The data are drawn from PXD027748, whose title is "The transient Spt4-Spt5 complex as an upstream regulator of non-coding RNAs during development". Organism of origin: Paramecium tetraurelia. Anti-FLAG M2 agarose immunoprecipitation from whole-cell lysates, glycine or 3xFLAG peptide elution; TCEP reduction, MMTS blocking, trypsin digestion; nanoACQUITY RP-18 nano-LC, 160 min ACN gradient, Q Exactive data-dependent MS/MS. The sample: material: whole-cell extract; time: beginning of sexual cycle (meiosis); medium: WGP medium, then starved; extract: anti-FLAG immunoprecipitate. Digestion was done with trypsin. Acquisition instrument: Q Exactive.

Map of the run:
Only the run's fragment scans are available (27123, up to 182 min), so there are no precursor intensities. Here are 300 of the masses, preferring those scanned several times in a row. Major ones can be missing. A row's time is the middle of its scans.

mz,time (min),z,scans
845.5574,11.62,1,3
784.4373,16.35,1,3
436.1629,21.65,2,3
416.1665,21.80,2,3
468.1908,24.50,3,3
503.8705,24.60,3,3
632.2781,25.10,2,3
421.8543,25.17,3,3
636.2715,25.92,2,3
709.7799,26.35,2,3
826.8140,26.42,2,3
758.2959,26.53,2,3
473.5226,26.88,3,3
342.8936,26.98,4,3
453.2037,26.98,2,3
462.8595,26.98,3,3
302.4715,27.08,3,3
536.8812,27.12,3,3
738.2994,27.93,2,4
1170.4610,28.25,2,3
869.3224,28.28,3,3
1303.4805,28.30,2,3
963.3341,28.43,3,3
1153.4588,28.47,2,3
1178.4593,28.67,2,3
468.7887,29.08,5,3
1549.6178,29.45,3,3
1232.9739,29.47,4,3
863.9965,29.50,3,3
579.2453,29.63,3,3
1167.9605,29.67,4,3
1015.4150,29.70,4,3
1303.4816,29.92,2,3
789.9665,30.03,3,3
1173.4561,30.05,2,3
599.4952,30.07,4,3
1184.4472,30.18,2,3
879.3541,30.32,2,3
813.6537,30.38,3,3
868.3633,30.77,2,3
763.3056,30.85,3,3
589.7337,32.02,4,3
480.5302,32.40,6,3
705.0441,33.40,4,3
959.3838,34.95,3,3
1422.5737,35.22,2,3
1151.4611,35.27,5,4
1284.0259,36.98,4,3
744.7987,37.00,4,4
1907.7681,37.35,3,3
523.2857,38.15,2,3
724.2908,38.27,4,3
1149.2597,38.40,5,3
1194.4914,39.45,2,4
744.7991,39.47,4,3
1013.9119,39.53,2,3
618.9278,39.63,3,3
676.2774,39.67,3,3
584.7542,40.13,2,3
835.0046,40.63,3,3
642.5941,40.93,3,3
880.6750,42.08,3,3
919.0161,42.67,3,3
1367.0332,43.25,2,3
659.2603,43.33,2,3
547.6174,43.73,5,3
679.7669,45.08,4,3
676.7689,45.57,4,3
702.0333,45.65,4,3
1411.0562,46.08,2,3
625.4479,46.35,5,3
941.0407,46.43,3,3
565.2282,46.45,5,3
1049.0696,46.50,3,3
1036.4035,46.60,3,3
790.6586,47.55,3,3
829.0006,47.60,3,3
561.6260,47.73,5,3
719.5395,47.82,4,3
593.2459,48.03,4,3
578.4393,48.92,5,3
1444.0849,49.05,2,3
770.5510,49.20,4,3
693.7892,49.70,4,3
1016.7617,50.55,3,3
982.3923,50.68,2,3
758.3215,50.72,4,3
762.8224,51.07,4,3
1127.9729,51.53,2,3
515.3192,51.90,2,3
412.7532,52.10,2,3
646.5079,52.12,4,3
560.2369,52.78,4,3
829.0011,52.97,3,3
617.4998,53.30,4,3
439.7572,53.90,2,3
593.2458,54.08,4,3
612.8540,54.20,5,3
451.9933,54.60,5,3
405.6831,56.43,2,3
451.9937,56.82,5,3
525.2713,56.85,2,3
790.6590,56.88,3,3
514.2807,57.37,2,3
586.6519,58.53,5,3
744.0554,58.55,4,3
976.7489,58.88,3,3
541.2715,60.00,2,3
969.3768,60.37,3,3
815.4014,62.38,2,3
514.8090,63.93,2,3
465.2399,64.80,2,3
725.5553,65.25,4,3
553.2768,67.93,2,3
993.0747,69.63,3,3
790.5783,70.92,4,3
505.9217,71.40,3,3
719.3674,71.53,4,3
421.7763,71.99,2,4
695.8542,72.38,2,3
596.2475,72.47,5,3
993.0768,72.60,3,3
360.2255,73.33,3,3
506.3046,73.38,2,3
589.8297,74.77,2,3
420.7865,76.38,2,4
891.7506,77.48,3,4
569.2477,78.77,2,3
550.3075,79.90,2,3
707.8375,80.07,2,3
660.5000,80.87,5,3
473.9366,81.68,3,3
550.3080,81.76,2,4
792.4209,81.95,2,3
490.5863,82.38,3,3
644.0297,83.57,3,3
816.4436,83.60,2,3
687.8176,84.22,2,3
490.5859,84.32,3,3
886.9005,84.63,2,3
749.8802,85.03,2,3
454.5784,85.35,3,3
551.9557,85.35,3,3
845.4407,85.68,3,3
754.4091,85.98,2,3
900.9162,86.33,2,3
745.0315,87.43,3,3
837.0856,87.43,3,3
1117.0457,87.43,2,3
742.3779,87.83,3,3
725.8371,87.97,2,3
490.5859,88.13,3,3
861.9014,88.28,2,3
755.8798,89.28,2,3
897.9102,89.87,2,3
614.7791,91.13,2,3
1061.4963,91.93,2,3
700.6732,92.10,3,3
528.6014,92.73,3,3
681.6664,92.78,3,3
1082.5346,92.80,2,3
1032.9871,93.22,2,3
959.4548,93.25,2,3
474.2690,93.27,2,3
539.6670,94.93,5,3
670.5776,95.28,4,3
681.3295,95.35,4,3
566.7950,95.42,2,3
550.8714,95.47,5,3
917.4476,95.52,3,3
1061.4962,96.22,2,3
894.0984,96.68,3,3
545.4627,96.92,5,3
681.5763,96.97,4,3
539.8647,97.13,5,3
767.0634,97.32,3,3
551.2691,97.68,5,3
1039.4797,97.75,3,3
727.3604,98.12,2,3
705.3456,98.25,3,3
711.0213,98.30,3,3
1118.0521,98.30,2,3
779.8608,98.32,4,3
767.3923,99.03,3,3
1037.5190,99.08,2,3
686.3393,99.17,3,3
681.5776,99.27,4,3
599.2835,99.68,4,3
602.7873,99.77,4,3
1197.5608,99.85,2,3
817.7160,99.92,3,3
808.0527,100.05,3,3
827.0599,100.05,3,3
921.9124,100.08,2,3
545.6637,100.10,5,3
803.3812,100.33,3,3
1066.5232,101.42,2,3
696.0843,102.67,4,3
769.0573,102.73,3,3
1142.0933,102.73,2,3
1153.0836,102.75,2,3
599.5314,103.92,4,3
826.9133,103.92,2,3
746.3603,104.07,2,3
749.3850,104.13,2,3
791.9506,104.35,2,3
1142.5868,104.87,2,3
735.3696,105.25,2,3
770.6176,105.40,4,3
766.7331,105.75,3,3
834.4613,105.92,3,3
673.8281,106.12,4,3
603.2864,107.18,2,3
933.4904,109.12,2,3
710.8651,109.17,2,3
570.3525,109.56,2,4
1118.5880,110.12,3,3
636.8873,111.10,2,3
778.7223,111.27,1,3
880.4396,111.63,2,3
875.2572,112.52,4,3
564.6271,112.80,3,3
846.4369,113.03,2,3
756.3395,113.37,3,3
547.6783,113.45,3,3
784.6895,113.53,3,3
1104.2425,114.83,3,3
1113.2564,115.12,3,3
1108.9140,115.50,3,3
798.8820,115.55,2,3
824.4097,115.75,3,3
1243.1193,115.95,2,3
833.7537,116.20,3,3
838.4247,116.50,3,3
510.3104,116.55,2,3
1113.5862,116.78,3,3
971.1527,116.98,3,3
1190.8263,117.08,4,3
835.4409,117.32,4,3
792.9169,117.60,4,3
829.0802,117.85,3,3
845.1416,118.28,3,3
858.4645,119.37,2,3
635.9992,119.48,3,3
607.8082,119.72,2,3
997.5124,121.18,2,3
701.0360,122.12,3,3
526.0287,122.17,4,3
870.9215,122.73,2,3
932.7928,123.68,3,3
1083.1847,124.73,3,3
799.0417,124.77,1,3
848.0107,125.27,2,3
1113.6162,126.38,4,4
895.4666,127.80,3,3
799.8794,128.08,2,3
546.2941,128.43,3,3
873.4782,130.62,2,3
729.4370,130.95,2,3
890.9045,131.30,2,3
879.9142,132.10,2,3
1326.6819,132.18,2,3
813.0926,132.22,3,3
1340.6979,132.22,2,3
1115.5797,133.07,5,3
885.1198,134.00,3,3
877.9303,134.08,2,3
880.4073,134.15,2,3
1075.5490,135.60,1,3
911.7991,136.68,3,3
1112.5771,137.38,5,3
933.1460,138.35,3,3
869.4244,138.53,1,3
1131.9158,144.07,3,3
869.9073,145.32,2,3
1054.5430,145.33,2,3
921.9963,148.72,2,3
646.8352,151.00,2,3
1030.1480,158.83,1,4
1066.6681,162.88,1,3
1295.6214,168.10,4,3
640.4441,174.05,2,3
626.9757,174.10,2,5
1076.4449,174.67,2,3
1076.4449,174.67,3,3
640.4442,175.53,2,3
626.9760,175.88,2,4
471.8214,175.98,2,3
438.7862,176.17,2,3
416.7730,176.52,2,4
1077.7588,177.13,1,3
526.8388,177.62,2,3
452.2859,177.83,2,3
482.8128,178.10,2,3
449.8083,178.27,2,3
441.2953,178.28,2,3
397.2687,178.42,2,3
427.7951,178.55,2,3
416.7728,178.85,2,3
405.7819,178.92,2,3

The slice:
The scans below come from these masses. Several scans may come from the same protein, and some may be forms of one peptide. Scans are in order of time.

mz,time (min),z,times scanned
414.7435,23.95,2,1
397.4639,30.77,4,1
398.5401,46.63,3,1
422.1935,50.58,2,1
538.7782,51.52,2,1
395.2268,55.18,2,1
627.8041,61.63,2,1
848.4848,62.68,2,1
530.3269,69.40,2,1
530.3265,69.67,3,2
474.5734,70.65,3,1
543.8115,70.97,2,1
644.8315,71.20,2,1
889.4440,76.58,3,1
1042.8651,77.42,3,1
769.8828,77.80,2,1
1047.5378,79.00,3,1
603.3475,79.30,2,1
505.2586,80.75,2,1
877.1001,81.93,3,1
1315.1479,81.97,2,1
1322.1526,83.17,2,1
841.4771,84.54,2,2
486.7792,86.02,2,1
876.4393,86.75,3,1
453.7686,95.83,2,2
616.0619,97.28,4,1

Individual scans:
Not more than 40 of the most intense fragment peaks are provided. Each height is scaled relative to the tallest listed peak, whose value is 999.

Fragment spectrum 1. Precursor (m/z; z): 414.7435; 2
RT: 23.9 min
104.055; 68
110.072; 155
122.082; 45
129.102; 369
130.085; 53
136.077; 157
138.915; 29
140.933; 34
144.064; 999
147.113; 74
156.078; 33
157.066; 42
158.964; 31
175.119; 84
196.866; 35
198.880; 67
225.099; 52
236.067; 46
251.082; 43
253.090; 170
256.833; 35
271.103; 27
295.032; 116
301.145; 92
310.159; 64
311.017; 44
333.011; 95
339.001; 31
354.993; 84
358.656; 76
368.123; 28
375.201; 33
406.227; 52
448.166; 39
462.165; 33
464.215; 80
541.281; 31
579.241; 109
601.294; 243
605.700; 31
Assignment: RQANALR
Probability: 0.25
Other possibilities: something else (confidence 0.75)
Protein: 60S ribosomal protein L13 (GSPATT00003160001, A0BIU7), if the peptide is right
Peak identities: y1 = 175.119, precursor-NH3²⁺ = 406.227, b5 = 541.281

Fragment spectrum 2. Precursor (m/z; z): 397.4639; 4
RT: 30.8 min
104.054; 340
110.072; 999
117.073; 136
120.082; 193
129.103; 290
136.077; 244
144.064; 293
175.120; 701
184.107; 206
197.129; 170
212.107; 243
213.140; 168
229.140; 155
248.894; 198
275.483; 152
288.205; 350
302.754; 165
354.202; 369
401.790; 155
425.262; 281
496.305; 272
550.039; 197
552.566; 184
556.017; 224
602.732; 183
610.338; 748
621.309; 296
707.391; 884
Assignment: MKHNQQLPNAHLR
Probability: 0.98
Protein: 60S ribosomal protein L13 (GSPATT00003160001, A0BIU7)
Peak identities: M immonium = 104.054, H immonium = 110.072, y1 = 175.120, y2 = 288.205, y6²⁺ = 354.202, y3 = 425.262, y4 = 496.305, y5 = 610.338, y6 = 707.391

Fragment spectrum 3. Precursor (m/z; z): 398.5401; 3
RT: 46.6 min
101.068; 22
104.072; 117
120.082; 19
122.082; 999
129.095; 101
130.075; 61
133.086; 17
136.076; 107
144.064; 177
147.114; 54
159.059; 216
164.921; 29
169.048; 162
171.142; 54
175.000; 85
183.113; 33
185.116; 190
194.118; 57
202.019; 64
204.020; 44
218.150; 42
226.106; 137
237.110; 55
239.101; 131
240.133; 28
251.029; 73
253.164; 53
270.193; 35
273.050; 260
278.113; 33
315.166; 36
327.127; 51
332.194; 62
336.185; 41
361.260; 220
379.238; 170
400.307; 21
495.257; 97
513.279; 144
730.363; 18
Assignment: LRQDWYNAK
Probability: 0.90
Protein: 60S ribosomal protein L13 (GSPATT00003160001, A0BIU7)
Peak identities: Y immonium = 136.076, y1 = 147.114, y2 = 218.150, b2-NH3 = 253.164, b2 = 270.193, y3-NH3 = 315.166, y3 = 332.194, y4 = 495.257, b4 = 513.279

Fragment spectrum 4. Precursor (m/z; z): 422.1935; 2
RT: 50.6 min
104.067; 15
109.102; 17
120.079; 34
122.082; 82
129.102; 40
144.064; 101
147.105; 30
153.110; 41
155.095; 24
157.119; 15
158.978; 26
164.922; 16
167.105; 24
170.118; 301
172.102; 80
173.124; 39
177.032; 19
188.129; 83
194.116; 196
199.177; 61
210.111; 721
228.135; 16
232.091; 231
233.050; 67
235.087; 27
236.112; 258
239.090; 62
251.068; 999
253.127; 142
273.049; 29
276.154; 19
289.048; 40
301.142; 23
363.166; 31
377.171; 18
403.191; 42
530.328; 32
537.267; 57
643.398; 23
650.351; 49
Assignment: not identified

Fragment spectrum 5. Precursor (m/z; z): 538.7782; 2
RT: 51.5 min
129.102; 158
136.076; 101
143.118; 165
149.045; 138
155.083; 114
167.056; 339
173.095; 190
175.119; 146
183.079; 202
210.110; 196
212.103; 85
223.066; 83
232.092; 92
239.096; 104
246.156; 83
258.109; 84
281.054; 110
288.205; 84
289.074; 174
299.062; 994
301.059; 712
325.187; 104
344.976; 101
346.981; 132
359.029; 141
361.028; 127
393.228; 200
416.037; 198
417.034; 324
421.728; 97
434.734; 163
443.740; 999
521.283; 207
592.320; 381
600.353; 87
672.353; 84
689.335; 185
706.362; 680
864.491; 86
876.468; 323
Assignment: EAGLNAQFAR
Probability: 0.99
Protein: 60S ribosomal protein L13 (GSPATT00003160001, A0BIU7)
Peak identities: y1 = 175.119, y2 = 246.156, b3 = 258.109, y3 = 393.228, y4 = 521.283, y5 = 592.320, y6-NH3 = 689.335, y6 = 706.362, y8 = 876.468

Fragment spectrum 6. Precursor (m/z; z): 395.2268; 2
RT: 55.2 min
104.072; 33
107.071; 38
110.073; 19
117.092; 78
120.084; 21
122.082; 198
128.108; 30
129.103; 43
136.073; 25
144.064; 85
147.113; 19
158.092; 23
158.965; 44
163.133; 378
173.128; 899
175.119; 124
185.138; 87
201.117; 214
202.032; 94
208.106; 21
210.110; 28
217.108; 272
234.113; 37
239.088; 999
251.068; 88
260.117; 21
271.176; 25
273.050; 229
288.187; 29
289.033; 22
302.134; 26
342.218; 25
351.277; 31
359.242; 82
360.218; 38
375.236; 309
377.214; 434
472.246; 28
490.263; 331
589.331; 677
Assignment: SLVDSIR
Probability: 0.95
Protein: 60S ribosomal protein L7 (GSPATT00015986001, A0DDM8)
Peak identities: y1-NH3 = 158.092, a2 = 173.128, y1 = 175.119, y2-NH3 = 271.176, int VDS = 302.134, y3 = 375.236, y4-H2O = 472.246, y4 = 490.263, y5 = 589.331

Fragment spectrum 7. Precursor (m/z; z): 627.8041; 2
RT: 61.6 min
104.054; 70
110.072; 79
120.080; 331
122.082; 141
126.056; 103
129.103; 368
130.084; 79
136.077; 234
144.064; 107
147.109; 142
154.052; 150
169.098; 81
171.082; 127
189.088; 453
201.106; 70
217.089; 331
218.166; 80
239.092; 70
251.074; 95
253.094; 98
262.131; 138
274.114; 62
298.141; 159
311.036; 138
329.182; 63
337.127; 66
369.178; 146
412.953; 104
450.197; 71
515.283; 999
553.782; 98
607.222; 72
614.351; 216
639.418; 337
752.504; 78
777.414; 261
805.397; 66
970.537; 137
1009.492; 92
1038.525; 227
Assignment: SEGGFYVPAEAK
Probability: 0.90
Protein: 60S ribosomal protein L7 (GSPATT00015986001, A0DDM8)
Peak identities: F immonium = 120.080, y1-H2O = 129.103, y1-NH3 = 130.084, Y immonium = 136.077, int PA = 169.098, a2 = 189.088, int PAE = 298.141, y3-H2O = 329.182, int PAEA = 369.178, y5 = 515.283, y6 = 614.351, y7 = 777.414, y10 = 1038.525

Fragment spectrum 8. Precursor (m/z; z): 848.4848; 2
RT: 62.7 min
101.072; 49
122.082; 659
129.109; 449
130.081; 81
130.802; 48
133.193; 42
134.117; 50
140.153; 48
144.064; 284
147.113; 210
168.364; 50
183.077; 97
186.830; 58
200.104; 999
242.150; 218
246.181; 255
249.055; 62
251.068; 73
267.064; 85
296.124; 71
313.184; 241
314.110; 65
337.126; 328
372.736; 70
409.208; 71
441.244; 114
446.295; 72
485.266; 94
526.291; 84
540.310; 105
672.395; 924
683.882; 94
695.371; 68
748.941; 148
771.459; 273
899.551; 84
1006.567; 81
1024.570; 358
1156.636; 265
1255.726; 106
Assignment: AQIQVEQKVPESIVK
Probability: 0.99
Protein: 60S ribosomal protein L7 (GSPATT00015986001, A0DDM8)
Peak identities: y1 = 147.113, b2-NH3 = 183.077, b2 = 200.104, int QI = 242.150, y2 = 246.181, b3 = 313.184, b4 = 441.244, y4 = 446.295, b5 = 540.310, y6 = 672.395, y12-NH3²⁺ = 683.882, y13²⁺ = 748.941, y7 = 771.459, y8 = 899.551, b9-H2O = 1006.567, b9 = 1024.570, y10 = 1156.636, y11 = 1255.726

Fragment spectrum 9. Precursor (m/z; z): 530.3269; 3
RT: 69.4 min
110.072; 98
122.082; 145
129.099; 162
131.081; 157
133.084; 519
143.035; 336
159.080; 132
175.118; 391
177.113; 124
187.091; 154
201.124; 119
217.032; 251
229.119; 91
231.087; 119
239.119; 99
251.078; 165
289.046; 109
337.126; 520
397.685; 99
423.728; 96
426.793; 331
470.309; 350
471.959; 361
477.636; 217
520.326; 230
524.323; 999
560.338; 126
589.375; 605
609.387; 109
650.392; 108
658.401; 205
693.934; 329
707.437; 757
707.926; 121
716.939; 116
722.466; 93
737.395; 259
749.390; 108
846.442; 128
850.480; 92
Assignment: ASPRPVELLRPVVR
Probability: 0.90
Protein: 60S ribosomal protein L13 (GSPATT00003160001, A0BIU7)
Peak identities: a2 = 131.081, y1 = 175.118, int VE-CO = 201.124, int VE = 229.119, y7²⁺ = 426.793, y4 = 470.309, y12³⁺ = 477.636, precursor-H2O³⁺ = 524.323, b10²⁺ = 560.338, y10²⁺ = 589.375, y5-NH3 = 609.387, b12²⁺ = 658.401, y12-NH3²⁺ = 707.437, b13²⁺ = 707.926, y6-NH3 = 722.466, b7 = 737.395, b8 = 850.480

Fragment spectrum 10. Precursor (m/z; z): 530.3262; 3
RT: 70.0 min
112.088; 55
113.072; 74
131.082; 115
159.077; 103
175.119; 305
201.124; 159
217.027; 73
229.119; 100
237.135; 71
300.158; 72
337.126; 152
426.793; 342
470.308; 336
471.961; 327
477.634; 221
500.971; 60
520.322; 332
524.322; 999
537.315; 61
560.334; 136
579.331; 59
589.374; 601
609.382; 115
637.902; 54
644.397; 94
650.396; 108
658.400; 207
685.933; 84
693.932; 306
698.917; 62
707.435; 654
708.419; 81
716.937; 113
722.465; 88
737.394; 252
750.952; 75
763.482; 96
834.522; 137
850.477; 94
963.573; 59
The same precursor as scan 9. Shared peaks include that scan's b8, b10²⁺, b12²⁺, y1, y4, y7²⁺, y10²⁺ and y12³⁺.
Assignment: ASPRPVELLRPVVR
Probability: 0.99
Protein: 60S ribosomal protein L13 (GSPATT00003160001, A0BIU7)
Peak identities: R-NH3 immonium = 112.088, a2 = 131.082, b2 = 159.077, y1 = 175.119, int VE-CO = 201.124, int VE = 229.119, y7²⁺ = 426.793, y4 = 470.308, y12³⁺ = 477.634, precursor-H2O³⁺ = 524.322, b10²⁺ = 560.334, y10²⁺ = 589.374, y5-NH3 = 609.382, b12²⁺ = 658.400, y12-NH3²⁺ = 707.435, y6-NH3 = 722.465, b7 = 737.394, y13-NH3²⁺ = 750.952, b8 = 850.477

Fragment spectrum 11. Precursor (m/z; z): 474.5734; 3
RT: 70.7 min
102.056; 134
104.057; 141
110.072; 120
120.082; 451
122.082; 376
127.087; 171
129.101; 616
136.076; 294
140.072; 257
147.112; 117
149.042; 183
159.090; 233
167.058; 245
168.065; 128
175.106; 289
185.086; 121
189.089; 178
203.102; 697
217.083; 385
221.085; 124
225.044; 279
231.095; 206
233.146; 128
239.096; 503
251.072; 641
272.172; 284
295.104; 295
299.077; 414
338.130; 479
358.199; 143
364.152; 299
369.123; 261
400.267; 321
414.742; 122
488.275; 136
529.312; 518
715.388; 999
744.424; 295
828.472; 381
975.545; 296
Assignment: TESEFLWEKPR
Probability: 0.99
Protein: S-adenosylmethionine synthase (GSPATT00004929001, A0BJ39)
Peak identities: E immonium = 102.056, F immonium = 120.082, W immonium = 159.090, a2 = 203.102, b2 = 231.095, y2 = 272.172, y5²⁺ = 358.199, int SEF = 364.152, y3 = 400.267, y6²⁺ = 414.742, y7²⁺ = 488.275, y4 = 529.312, y5 = 715.388, y6 = 828.472, y7 = 975.545

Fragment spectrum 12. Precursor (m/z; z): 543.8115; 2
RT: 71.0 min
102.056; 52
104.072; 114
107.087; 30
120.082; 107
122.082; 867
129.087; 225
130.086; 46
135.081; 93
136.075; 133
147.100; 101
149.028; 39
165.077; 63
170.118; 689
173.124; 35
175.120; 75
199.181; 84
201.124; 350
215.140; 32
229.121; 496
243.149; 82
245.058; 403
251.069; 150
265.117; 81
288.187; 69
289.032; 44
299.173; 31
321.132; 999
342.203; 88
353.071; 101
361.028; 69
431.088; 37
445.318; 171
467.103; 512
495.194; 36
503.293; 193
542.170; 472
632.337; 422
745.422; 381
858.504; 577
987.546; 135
Assignment: VELLESQLR
Probability: 0.95
Protein: Uncharacterized protein (GSPATT00010865001, A0CV80)
Peak identities: E immonium = 102.056, y1 = 175.120, a2 = 201.124, b2 = 229.121, y4-H2O²⁺ = 243.149, b3 = 342.203, y4 = 503.293, y5 = 632.337, y6 = 745.422, y7 = 858.504, y8 = 987.546

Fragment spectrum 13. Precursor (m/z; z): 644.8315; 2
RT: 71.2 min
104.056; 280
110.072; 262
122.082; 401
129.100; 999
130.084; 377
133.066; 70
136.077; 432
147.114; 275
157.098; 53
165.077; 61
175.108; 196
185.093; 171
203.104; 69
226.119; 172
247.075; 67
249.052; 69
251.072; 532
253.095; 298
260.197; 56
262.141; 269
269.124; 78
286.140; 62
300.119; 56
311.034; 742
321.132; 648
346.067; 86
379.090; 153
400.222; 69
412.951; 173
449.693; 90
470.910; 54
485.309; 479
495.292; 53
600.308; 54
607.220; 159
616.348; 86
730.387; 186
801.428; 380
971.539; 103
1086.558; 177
Assignment: TTDGLANMPQLK
Probability: 0.99
Protein: Uncharacterized protein (GSPATT00005940001, A0BZX1)
Peak identities: y1-NH3 = 130.084, y1 = 147.114, a2 = 175.108, b2-H2O = 185.093, b2 = 203.104, y2 = 260.197, int DGL = 286.140, b3-H2O = 300.119, y4 = 485.309, y5 = 616.348, y6 = 730.387, y7 = 801.428, y9 = 971.539, y10 = 1086.558

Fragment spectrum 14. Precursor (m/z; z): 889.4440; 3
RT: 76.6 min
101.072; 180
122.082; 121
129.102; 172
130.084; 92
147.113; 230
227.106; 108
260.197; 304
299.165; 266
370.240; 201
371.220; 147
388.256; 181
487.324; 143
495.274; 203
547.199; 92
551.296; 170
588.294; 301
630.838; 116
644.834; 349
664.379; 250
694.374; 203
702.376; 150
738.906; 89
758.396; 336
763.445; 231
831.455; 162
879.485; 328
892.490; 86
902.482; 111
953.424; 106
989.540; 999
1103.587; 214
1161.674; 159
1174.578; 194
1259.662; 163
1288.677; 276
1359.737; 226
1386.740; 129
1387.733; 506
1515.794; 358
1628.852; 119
Assignment: DSTNEVVAHPVAQNTNPEVLTFQR
Probability: 0.90
Protein: a variant or close relative of 60S ribosomal protein L13 (GSPATT00003160001, A0BIU7)
Peak identities: Q immonium = 101.072, y8²⁺ = 495.274, b5 = 547.199, y4 = 551.296, y5 = 664.379, y6 = 763.445, y7 = 892.490, b9 = 953.424, y8 = 989.540, y9 = 1103.587

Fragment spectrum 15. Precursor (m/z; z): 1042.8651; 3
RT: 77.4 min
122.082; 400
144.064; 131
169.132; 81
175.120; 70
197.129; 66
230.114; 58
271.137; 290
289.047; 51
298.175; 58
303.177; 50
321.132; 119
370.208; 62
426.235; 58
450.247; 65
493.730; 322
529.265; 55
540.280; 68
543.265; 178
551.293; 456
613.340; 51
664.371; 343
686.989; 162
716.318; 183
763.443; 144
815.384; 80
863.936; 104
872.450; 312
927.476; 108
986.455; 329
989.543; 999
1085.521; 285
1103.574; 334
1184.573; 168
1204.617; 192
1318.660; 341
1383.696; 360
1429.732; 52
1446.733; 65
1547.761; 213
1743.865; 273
Assignment: NGVVKDSGNDVVAQPVTQNTNPEVITFQR
Probability: 0.99
Protein: 60S ribosomal protein L13 (GSPATT00003160001, A0BIU7)
Peak identities: int PV-CO = 169.132, y1 = 175.120, int PV = 197.129, int TQ = 230.114, b3 = 271.137, int PVT = 298.175, y2 = 303.177, b4 = 370.208, int QPVT = 426.235, y3 = 450.247, b10²⁺ = 493.730, int PVTQN = 540.280, b11²⁺ = 543.265, y4 = 551.293, b6 = 613.340, y5 = 664.371, y6 = 763.443, y15-NH3²⁺ = 863.936, y15²⁺ = 872.450, y16-H2O²⁺ = 927.476, b10 = 986.455, y8 = 989.543, b11 = 1085.521, y9 = 1103.574, b12 = 1184.573, y10 = 1204.617, y11 = 1318.660, b14 = 1383.696, y12-NH3 = 1429.732, y12 = 1446.733, y13 = 1547.761

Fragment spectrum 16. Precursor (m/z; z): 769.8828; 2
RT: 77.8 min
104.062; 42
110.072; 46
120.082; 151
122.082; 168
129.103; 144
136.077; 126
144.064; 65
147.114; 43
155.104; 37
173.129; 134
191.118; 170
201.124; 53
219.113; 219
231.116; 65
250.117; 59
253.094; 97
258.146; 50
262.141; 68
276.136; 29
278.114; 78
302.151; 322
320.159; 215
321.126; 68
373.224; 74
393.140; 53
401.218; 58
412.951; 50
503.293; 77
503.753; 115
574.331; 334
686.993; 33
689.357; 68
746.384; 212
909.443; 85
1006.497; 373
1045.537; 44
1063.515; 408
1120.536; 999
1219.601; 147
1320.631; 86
Assignment: AFTVGGPYGDAGLTGR
Probability: 0.99
Protein: S-adenosylmethionine synthase (GSPATT00004929001, A0BJ39)
Peak identities: F immonium = 120.082, Y immonium = 136.077, int TV-CO = 173.129, a2 = 191.118, int TV = 201.124, b2 = 219.113, int TVG = 258.146, b3-H2O = 302.151, b3 = 320.159, b4-H2O = 401.218, y5 = 503.293, y10²⁺ = 503.753, y6 = 574.331, y7 = 689.357, y8 = 746.384, y9 = 909.443, y10 = 1006.497, y11 = 1063.515, y12 = 1120.536, y13 = 1219.601

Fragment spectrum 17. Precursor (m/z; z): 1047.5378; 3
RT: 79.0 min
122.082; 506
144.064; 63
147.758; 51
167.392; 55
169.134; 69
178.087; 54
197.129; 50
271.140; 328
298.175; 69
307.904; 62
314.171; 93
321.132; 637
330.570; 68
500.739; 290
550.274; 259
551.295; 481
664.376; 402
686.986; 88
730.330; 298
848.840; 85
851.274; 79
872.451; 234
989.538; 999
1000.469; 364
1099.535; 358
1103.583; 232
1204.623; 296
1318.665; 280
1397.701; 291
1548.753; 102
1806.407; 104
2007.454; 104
Assignment: NGVVKDSANDVVAQPVTQNTNPEVITFQR
Probability: 0.90
Protein: a variant or close relative of 60S ribosomal protein L13 (GSPATT00003160001, A0BIU7)
Peak identities: int PV-CO = 169.134, int PV = 197.129, b3 = 271.140, int PVT = 298.175, int DVV = 314.171, b10²⁺ = 500.739, b11²⁺ = 550.274, y4 = 551.295, y5 = 664.376, y15²⁺ = 872.451, y8 = 989.538, b10 = 1000.469, b11 = 1099.535, y9 = 1103.583, y10 = 1204.623, y11 = 1318.665, b14 = 1397.701

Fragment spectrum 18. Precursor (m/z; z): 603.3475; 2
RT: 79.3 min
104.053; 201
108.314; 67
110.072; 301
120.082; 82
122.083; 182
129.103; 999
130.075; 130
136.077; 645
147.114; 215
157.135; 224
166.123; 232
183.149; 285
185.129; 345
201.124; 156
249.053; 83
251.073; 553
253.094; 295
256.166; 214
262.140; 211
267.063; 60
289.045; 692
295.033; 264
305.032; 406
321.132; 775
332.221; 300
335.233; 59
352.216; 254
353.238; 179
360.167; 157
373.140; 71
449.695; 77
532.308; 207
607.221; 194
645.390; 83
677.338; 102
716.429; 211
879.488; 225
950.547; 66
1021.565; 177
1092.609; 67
Assignment: IAAAYAIANSIK
Probability: 0.99
Protein: Malic enzyme (GSPATT00032849001, A0BWT0)
Peak identities: y1-H2O = 129.103, Y immonium = 136.077, y1 = 147.114, a2 = 157.135, b2 = 185.129, b3 = 256.166, y5 = 532.308, y6 = 645.390, y7 = 716.429, y8 = 879.488, y9 = 950.547, y10 = 1021.565, y11 = 1092.609

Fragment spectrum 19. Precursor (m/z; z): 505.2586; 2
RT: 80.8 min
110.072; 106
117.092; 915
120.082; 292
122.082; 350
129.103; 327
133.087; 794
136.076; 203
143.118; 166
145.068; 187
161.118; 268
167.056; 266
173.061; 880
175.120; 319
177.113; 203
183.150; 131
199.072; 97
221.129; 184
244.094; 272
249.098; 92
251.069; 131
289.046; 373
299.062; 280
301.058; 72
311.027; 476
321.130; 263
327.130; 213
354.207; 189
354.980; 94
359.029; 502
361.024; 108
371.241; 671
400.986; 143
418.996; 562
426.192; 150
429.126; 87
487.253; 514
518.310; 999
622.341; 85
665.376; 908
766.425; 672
Assignment: DGATFFPVR
Probability: 0.99
Protein: S-adenosylmethionine synthase (GSPATT00004929001, A0BJ39)
Peak identities: F immonium = 120.082, y1 = 175.120, b3 = 244.094, b4-H2O = 327.130, y3 = 371.241, y4 = 518.310, y5 = 665.376, y6 = 766.425

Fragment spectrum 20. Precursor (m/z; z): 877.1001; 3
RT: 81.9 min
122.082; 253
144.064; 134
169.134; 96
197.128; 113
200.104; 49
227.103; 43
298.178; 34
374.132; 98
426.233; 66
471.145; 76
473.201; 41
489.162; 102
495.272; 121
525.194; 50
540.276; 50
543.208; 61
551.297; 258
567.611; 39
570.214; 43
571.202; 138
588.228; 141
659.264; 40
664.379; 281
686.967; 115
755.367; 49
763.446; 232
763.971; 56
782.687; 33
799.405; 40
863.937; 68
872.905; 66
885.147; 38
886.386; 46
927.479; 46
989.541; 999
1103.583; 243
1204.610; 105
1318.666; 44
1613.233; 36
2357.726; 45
Relative to scan 15, the neutral mass is about 497.30 Da lighter. Shared peaks include that scan's y4, y5, y6, y8, y9, y10 and y11. Shifted by that mass: scan 15's b10 to 489.162 (b5 here), b11 to 588.228 (b6 here), b14 to 886.386 (b9 here).
Assignment: DSGNDVVAQPVTQNTNPEVITFQR
Probability: 0.90
Protein: 60S ribosomal protein L13 (GSPATT00003160001, A0BIU7)
Peak identities: int PV-CO = 169.134, int PV = 197.128, int AQ = 200.104, int PE = 227.103, int PVT = 298.178, b4 = 374.132, int QPVT = 426.233, b5-H2O = 471.145, b5 = 489.162, y8²⁺ = 495.272, int PVTQN = 540.276, y4 = 551.297, b6-H2O = 570.214, b6-NH3 = 571.202, b6 = 588.228, y5 = 664.379, y6 = 763.446, y15-NH3²⁺ = 863.937, b9 = 886.386, y16-H2O²⁺ = 927.479, y8 = 989.541, y9 = 1103.583, y10 = 1204.610, y11 = 1318.666

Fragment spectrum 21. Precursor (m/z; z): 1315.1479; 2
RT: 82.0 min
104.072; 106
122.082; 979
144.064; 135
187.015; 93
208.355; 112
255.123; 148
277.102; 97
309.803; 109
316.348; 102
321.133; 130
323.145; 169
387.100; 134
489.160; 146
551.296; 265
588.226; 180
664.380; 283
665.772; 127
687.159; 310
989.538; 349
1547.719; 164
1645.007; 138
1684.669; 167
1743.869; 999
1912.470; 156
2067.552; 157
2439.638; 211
The same neutral mass as scan 20, at another charge and at about the same time. Shared peaks include that scan's b5, b6, y4, y5 and y8.
Assignment: DSGNDVVAQPVTQNTNPEVITFQR
Probability: 0.90
Protein: 60S ribosomal protein L13 (GSPATT00003160001, A0BIU7)
Peak identities: b5 = 489.160, y4 = 551.296, b6 = 588.226, y5 = 664.380, y8 = 989.538

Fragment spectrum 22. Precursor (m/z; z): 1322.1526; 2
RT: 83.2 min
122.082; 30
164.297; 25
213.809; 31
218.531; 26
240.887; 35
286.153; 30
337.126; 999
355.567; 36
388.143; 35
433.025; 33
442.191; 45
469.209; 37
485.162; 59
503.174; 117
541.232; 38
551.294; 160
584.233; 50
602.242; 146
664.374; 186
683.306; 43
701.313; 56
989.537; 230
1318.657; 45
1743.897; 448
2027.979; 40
Relative to scan 17, this peptide measures about 497.30 Da lighter. Recurring here: scan 17's y4, y5, y8 and y11. Moved by the same mass: scan 17's b10 to 503.174 (b5 here), b11 to 602.242 (b6 here).
Assignment: DSANDVVAQPVTQNTNPEVITFQR
Probability: 0.90
Protein: a variant or close relative of 60S ribosomal protein L13 (GSPATT00003160001, A0BIU7)
Peak identities: y2-NH3 = 286.153, b4 = 388.143, int TNPE = 442.191, b5-H2O = 485.162, b5 = 503.174, y4 = 551.294, b6-H2O = 584.233, b6 = 602.242, y5 = 664.374, b7-H2O = 683.306, b7 = 701.313, y8 = 989.537, y11 = 1318.657, y15 = 1743.897

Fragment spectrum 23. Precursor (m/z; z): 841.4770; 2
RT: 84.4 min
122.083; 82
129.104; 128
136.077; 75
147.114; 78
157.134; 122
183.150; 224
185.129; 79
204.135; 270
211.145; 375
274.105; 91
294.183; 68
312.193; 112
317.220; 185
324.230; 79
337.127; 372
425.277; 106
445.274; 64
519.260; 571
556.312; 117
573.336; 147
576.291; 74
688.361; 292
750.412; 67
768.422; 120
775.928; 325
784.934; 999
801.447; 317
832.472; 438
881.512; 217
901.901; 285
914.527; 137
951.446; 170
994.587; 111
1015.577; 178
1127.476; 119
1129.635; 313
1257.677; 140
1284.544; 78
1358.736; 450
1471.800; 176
Assignment: IPLTQNTIIDQQLGK
Probability: 0.99
Protein: 60S ribosomal protein L7 (GSPATT00015986001, A0DDM8)
Peak identities: y1-H2O = 129.104, y1 = 147.114, a2 = 183.150, y2 = 204.135, b2 = 211.145, int PLT-H2O = 294.183, int PLT = 312.193, y3 = 317.220, b3 = 324.230, b4 = 425.277, y4 = 445.274, y5-NH3 = 556.312, y5 = 573.336, y6 = 688.361, b7-H2O = 750.412, b7 = 768.422, y14-H2O²⁺ = 775.928, y14²⁺ = 784.934, y7 = 801.447, precursor-H2O²⁺ = 832.472, b8 = 881.512, y8 = 914.527, b9 = 994.587, y9 = 1015.577, y10 = 1129.635, y11 = 1257.677, y12 = 1358.736, y13 = 1471.800

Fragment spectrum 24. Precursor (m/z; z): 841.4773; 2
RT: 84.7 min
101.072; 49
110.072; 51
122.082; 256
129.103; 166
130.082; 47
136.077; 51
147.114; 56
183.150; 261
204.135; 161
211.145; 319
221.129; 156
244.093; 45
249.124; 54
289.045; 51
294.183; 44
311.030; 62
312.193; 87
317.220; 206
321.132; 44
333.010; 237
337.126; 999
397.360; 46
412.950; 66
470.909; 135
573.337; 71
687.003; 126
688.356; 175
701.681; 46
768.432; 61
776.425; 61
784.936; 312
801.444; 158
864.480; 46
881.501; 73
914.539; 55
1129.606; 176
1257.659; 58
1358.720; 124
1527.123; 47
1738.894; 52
The same precursor as scan 23 and at about the same time. Recurring here: that scan's y3, y5, y6, y7, y8, y11, y12 and y14²⁺.
Assignment: IPLTQNTIIDQQLGK
Probability: 0.99
Protein: 60S ribosomal protein L7 (GSPATT00015986001, A0DDM8)
Peak identities: Q immonium = 101.072, y1-H2O = 129.103, y1 = 147.114, a2 = 183.150, y2 = 204.135, b2 = 211.145, int DQ = 244.093, int PLT-H2O = 294.183, int PLT = 312.193, y3 = 317.220, y5 = 573.337, y6 = 688.356, b7 = 768.432, y14-NH3²⁺ = 776.425, y14²⁺ = 784.936, y7 = 801.444, b8-NH3 = 864.480, b8 = 881.501, y8 = 914.539, y10 = 1129.606, y11 = 1257.659, y12 = 1358.720

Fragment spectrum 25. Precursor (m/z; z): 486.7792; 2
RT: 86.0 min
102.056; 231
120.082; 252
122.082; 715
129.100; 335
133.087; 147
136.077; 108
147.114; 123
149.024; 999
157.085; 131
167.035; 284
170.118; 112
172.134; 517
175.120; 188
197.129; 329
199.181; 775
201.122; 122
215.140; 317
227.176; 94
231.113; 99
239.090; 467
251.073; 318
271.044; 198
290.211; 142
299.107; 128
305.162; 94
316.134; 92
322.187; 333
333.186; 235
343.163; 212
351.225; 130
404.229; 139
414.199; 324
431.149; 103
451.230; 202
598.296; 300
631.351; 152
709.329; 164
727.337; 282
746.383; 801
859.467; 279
Assignment: IIDLNAWK
Probability: 0.99
Protein: a variant or close relative of S-adenosylmethionine synthase (GSPATT00004929001, A0BJ39)
Peak identities: y1 = 147.114, a2 = 199.181, b2 = 227.176, y2 = 333.186, int DLN = 343.163, y3 = 404.229, int DLNA = 414.199, y5 = 631.351, y6 = 746.383, y7 = 859.467

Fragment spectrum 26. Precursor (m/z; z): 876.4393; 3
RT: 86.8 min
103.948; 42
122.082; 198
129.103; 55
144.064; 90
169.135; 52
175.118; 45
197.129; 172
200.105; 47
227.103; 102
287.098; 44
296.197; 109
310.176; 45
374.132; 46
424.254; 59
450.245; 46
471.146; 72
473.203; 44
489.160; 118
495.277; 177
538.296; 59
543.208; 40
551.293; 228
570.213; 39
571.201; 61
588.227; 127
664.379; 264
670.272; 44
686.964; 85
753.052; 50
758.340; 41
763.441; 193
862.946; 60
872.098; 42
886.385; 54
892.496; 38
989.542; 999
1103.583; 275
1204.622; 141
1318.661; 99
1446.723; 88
Assignment: DSGNDVVAQPVVQNTNPEVITFQR
Probability: 0.99
Protein: a variant or close relative of 60S ribosomal protein L13 (GSPATT00003160001, A0BIU7)
Peak identities: int PV-CO = 169.135, y1 = 175.118, int PV = 197.129, int AQ = 200.105, int PE = 227.103, int GND = 287.098, int PVV = 296.197, b4 = 374.132, int QPVV = 424.254, y3 = 450.245, b5-H2O = 471.146, b5 = 489.160, y8²⁺ = 495.277, int PVVQN = 538.296, y4 = 551.293, b6-H2O = 570.213, b6-NH3 = 571.201, b6 = 588.227, y5 = 664.379, b7-NH3 = 670.272, b8 = 758.340, y6 = 763.441, y15-NH3²⁺ = 862.946, b9 = 886.385, y7 = 892.496, y8 = 989.542, y9 = 1103.583, y10 = 1204.622, y11 = 1318.661, y12 = 1446.723

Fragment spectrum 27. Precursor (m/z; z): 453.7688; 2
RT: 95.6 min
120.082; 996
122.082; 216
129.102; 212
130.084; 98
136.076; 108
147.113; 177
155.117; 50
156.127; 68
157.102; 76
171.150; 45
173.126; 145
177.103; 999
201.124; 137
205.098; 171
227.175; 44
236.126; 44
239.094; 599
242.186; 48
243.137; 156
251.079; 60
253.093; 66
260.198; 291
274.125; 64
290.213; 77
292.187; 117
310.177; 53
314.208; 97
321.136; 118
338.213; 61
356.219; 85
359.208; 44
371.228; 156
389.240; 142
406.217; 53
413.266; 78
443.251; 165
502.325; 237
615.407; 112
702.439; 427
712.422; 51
Assignment: GFSLIELK
Probability: 0.98
Protein: 60S ribosomal protein L13 (GSPATT00003160001, A0BIU7)
Peak identities: F immonium = 120.082, y1-H2O = 129.102, y1 = 147.113, a2 = 177.103, int SL = 201.124, b2 = 205.098, int LI = 227.175, y2-H2O = 242.186, y2 = 260.198, int SLI = 314.208, int LIE = 356.219, y3-H2O = 371.228, y3 = 389.240, int SLIE = 443.251, y4 = 502.325, y5 = 615.407, y6 = 702.439

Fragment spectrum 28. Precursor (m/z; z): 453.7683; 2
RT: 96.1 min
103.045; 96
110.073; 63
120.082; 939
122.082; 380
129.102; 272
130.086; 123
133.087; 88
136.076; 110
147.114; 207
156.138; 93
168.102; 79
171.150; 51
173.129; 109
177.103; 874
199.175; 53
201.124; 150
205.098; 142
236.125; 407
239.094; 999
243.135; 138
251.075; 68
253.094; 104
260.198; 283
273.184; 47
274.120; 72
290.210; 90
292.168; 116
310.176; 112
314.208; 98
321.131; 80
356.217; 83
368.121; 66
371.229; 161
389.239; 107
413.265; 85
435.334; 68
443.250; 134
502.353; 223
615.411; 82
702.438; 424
Same precursor as scan 27. Recurring here: scan 27's b2, y1, y2, y3, y5 and y6.
Assignment: GFSLIELK
Probability: 0.90
Protein: 60S ribosomal protein L13 (GSPATT00003160001, A0BIU7)
Peak identities: F immonium = 120.082, y1-H2O = 129.102, y1-NH3 = 130.086, y1 = 147.114, int SL-CO = 173.129, a2 = 177.103, int SL = 201.124, b2 = 205.098, int IE = 243.135, y2 = 260.198, b3-H2O = 274.120, int SLI = 314.208, int LIE = 356.217, y3-H2O = 371.229, y3 = 389.239, int SLIE = 443.250, y5 = 615.411, y6 = 702.438

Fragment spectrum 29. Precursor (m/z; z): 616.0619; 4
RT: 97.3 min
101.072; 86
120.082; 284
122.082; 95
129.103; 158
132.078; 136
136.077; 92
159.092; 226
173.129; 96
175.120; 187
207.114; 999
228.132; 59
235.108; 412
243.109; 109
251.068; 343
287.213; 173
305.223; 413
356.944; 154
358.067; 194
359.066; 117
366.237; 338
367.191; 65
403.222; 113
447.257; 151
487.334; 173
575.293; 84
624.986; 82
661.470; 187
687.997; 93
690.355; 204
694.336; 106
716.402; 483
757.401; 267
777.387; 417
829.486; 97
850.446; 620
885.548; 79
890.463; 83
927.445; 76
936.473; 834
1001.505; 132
Assignment: SFINQGDWGNREDLINDLAKR
Probability: 0.90
Protein: 60S ribosomal protein L7 (GSPATT00015986001, A0DDM8)
Peak identities: Q immonium = 101.072, F immonium = 120.082, W immonium = 159.092, y1 = 175.120, a2 = 207.114, int IN = 228.132, b2 = 235.108, int NQ = 243.109, y4 = 487.334, y6 = 716.402, y13²⁺ = 757.401, y7 = 829.486, y14²⁺ = 850.446, y16²⁺ = 936.473

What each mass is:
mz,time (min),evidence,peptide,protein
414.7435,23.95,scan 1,RQANALR (only a guess),"60S ribosomal protein L13 (A0BIU7), if the peptide is right"
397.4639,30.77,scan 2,MKHNQQLPNAHLR,60S ribosomal protein L13 (A0BIU7)
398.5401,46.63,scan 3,LRQDWYNAK,60S ribosomal protein L13 (A0BIU7)
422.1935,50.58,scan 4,unlabelled,-
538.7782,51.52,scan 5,EAGLNAQFAR,60S ribosomal protein L13 (A0BIU7)
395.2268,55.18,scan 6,SLVDSIR,60S ribosomal protein L7 (A0DDM8)
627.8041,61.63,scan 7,SEGGFYVPAEAK,60S ribosomal protein L7 (A0DDM8)
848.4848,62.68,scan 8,AQIQVEQKVPESIVK,60S ribosomal protein L7 (A0DDM8)
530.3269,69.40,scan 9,ASPRPVELLRPVVR,60S ribosomal protein L13 (A0BIU7)
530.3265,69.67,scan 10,ASPRPVELLRPVVR,60S ribosomal protein L13 (A0BIU7)
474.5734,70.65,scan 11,TESEFLWEKPR,S-adenosylmethionine synthase (A0BJ39)
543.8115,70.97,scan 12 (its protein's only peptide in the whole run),VELLESQLR,Uncharacterized protein (A0CV80) (rests on one peptide)
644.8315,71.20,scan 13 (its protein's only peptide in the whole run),TTDGLANMPQLK,Uncharacterized protein (A0BZX1) (rests on one peptide)
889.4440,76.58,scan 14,DSTNEVVAHPVAQNTNPEVLTFQR,a variant or close relative of 60S ribosomal protein L13 (A0BIU7)
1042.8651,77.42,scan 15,NGVVKDSGNDVVAQPVTQNTNPEVITFQR,60S ribosomal protein L13 (A0BIU7)
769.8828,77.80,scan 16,AFTVGGPYGDAGLTGR,S-adenosylmethionine synthase (A0BJ39)
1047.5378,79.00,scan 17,NGVVKDSANDVVAQPVTQNTNPEVITFQR,a variant or close relative of 60S ribosomal protein L13 (A0BIU7)
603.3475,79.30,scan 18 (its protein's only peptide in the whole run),IAAAYAIANSIK,Malic enzyme (A0BWT0) (rests on one peptide)
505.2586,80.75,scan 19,DGATFFPVR,S-adenosylmethionine synthase (A0BJ39)
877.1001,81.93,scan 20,DSGNDVVAQPVTQNTNPEVITFQR,60S ribosomal protein L13 (A0BIU7)
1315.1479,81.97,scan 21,DSGNDVVAQPVTQNTNPEVITFQR,60S ribosomal protein L13 (A0BIU7)
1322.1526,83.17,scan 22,DSANDVVAQPVTQNTNPEVITFQR,a variant or close relative of 60S ribosomal protein L13 (A0BIU7)
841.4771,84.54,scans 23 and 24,IPLTQNTIIDQQLGK,60S ribosomal protein L7 (A0DDM8)
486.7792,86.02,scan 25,IIDLNAWK,a variant or close relative of S-adenosylmethionine synthase (A0BJ39)
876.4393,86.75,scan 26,DSGNDVVAQPVVQNTNPEVITFQR,a variant or close relative of 60S ribosomal protein L13 (A0BIU7)
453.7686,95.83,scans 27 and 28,GFSLIELK,60S ribosomal protein L13 (A0BIU7)
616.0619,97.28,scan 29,SFINQGDWGNREDLINDLAKR,60S ribosomal protein L7 (A0DDM8)

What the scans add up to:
- Scans 2, 3, 5, 9, 10, 14, 15, 17, 20, 21, 22, 26, 27 and 28: 11 peptides of 60S ribosomal protein L13 (GSPATT00003160001, A0BIU7) or of its close relatives. Scan 1 may belong here too.
- Scans 6, 7, 8, 23, 24 and 29: 5 peptides of 60S ribosomal protein L7 (GSPATT00015986001, A0DDM8). These scans cover residues 6-20, 67-73, 77-88, 167-181 and 226-246 of its 248 residues.
- Scans 11, 16, 19 and 25: 4 peptides of S-adenosylmethionine synthase (GSPATT00004929001, A0BJ39) or of its close relatives.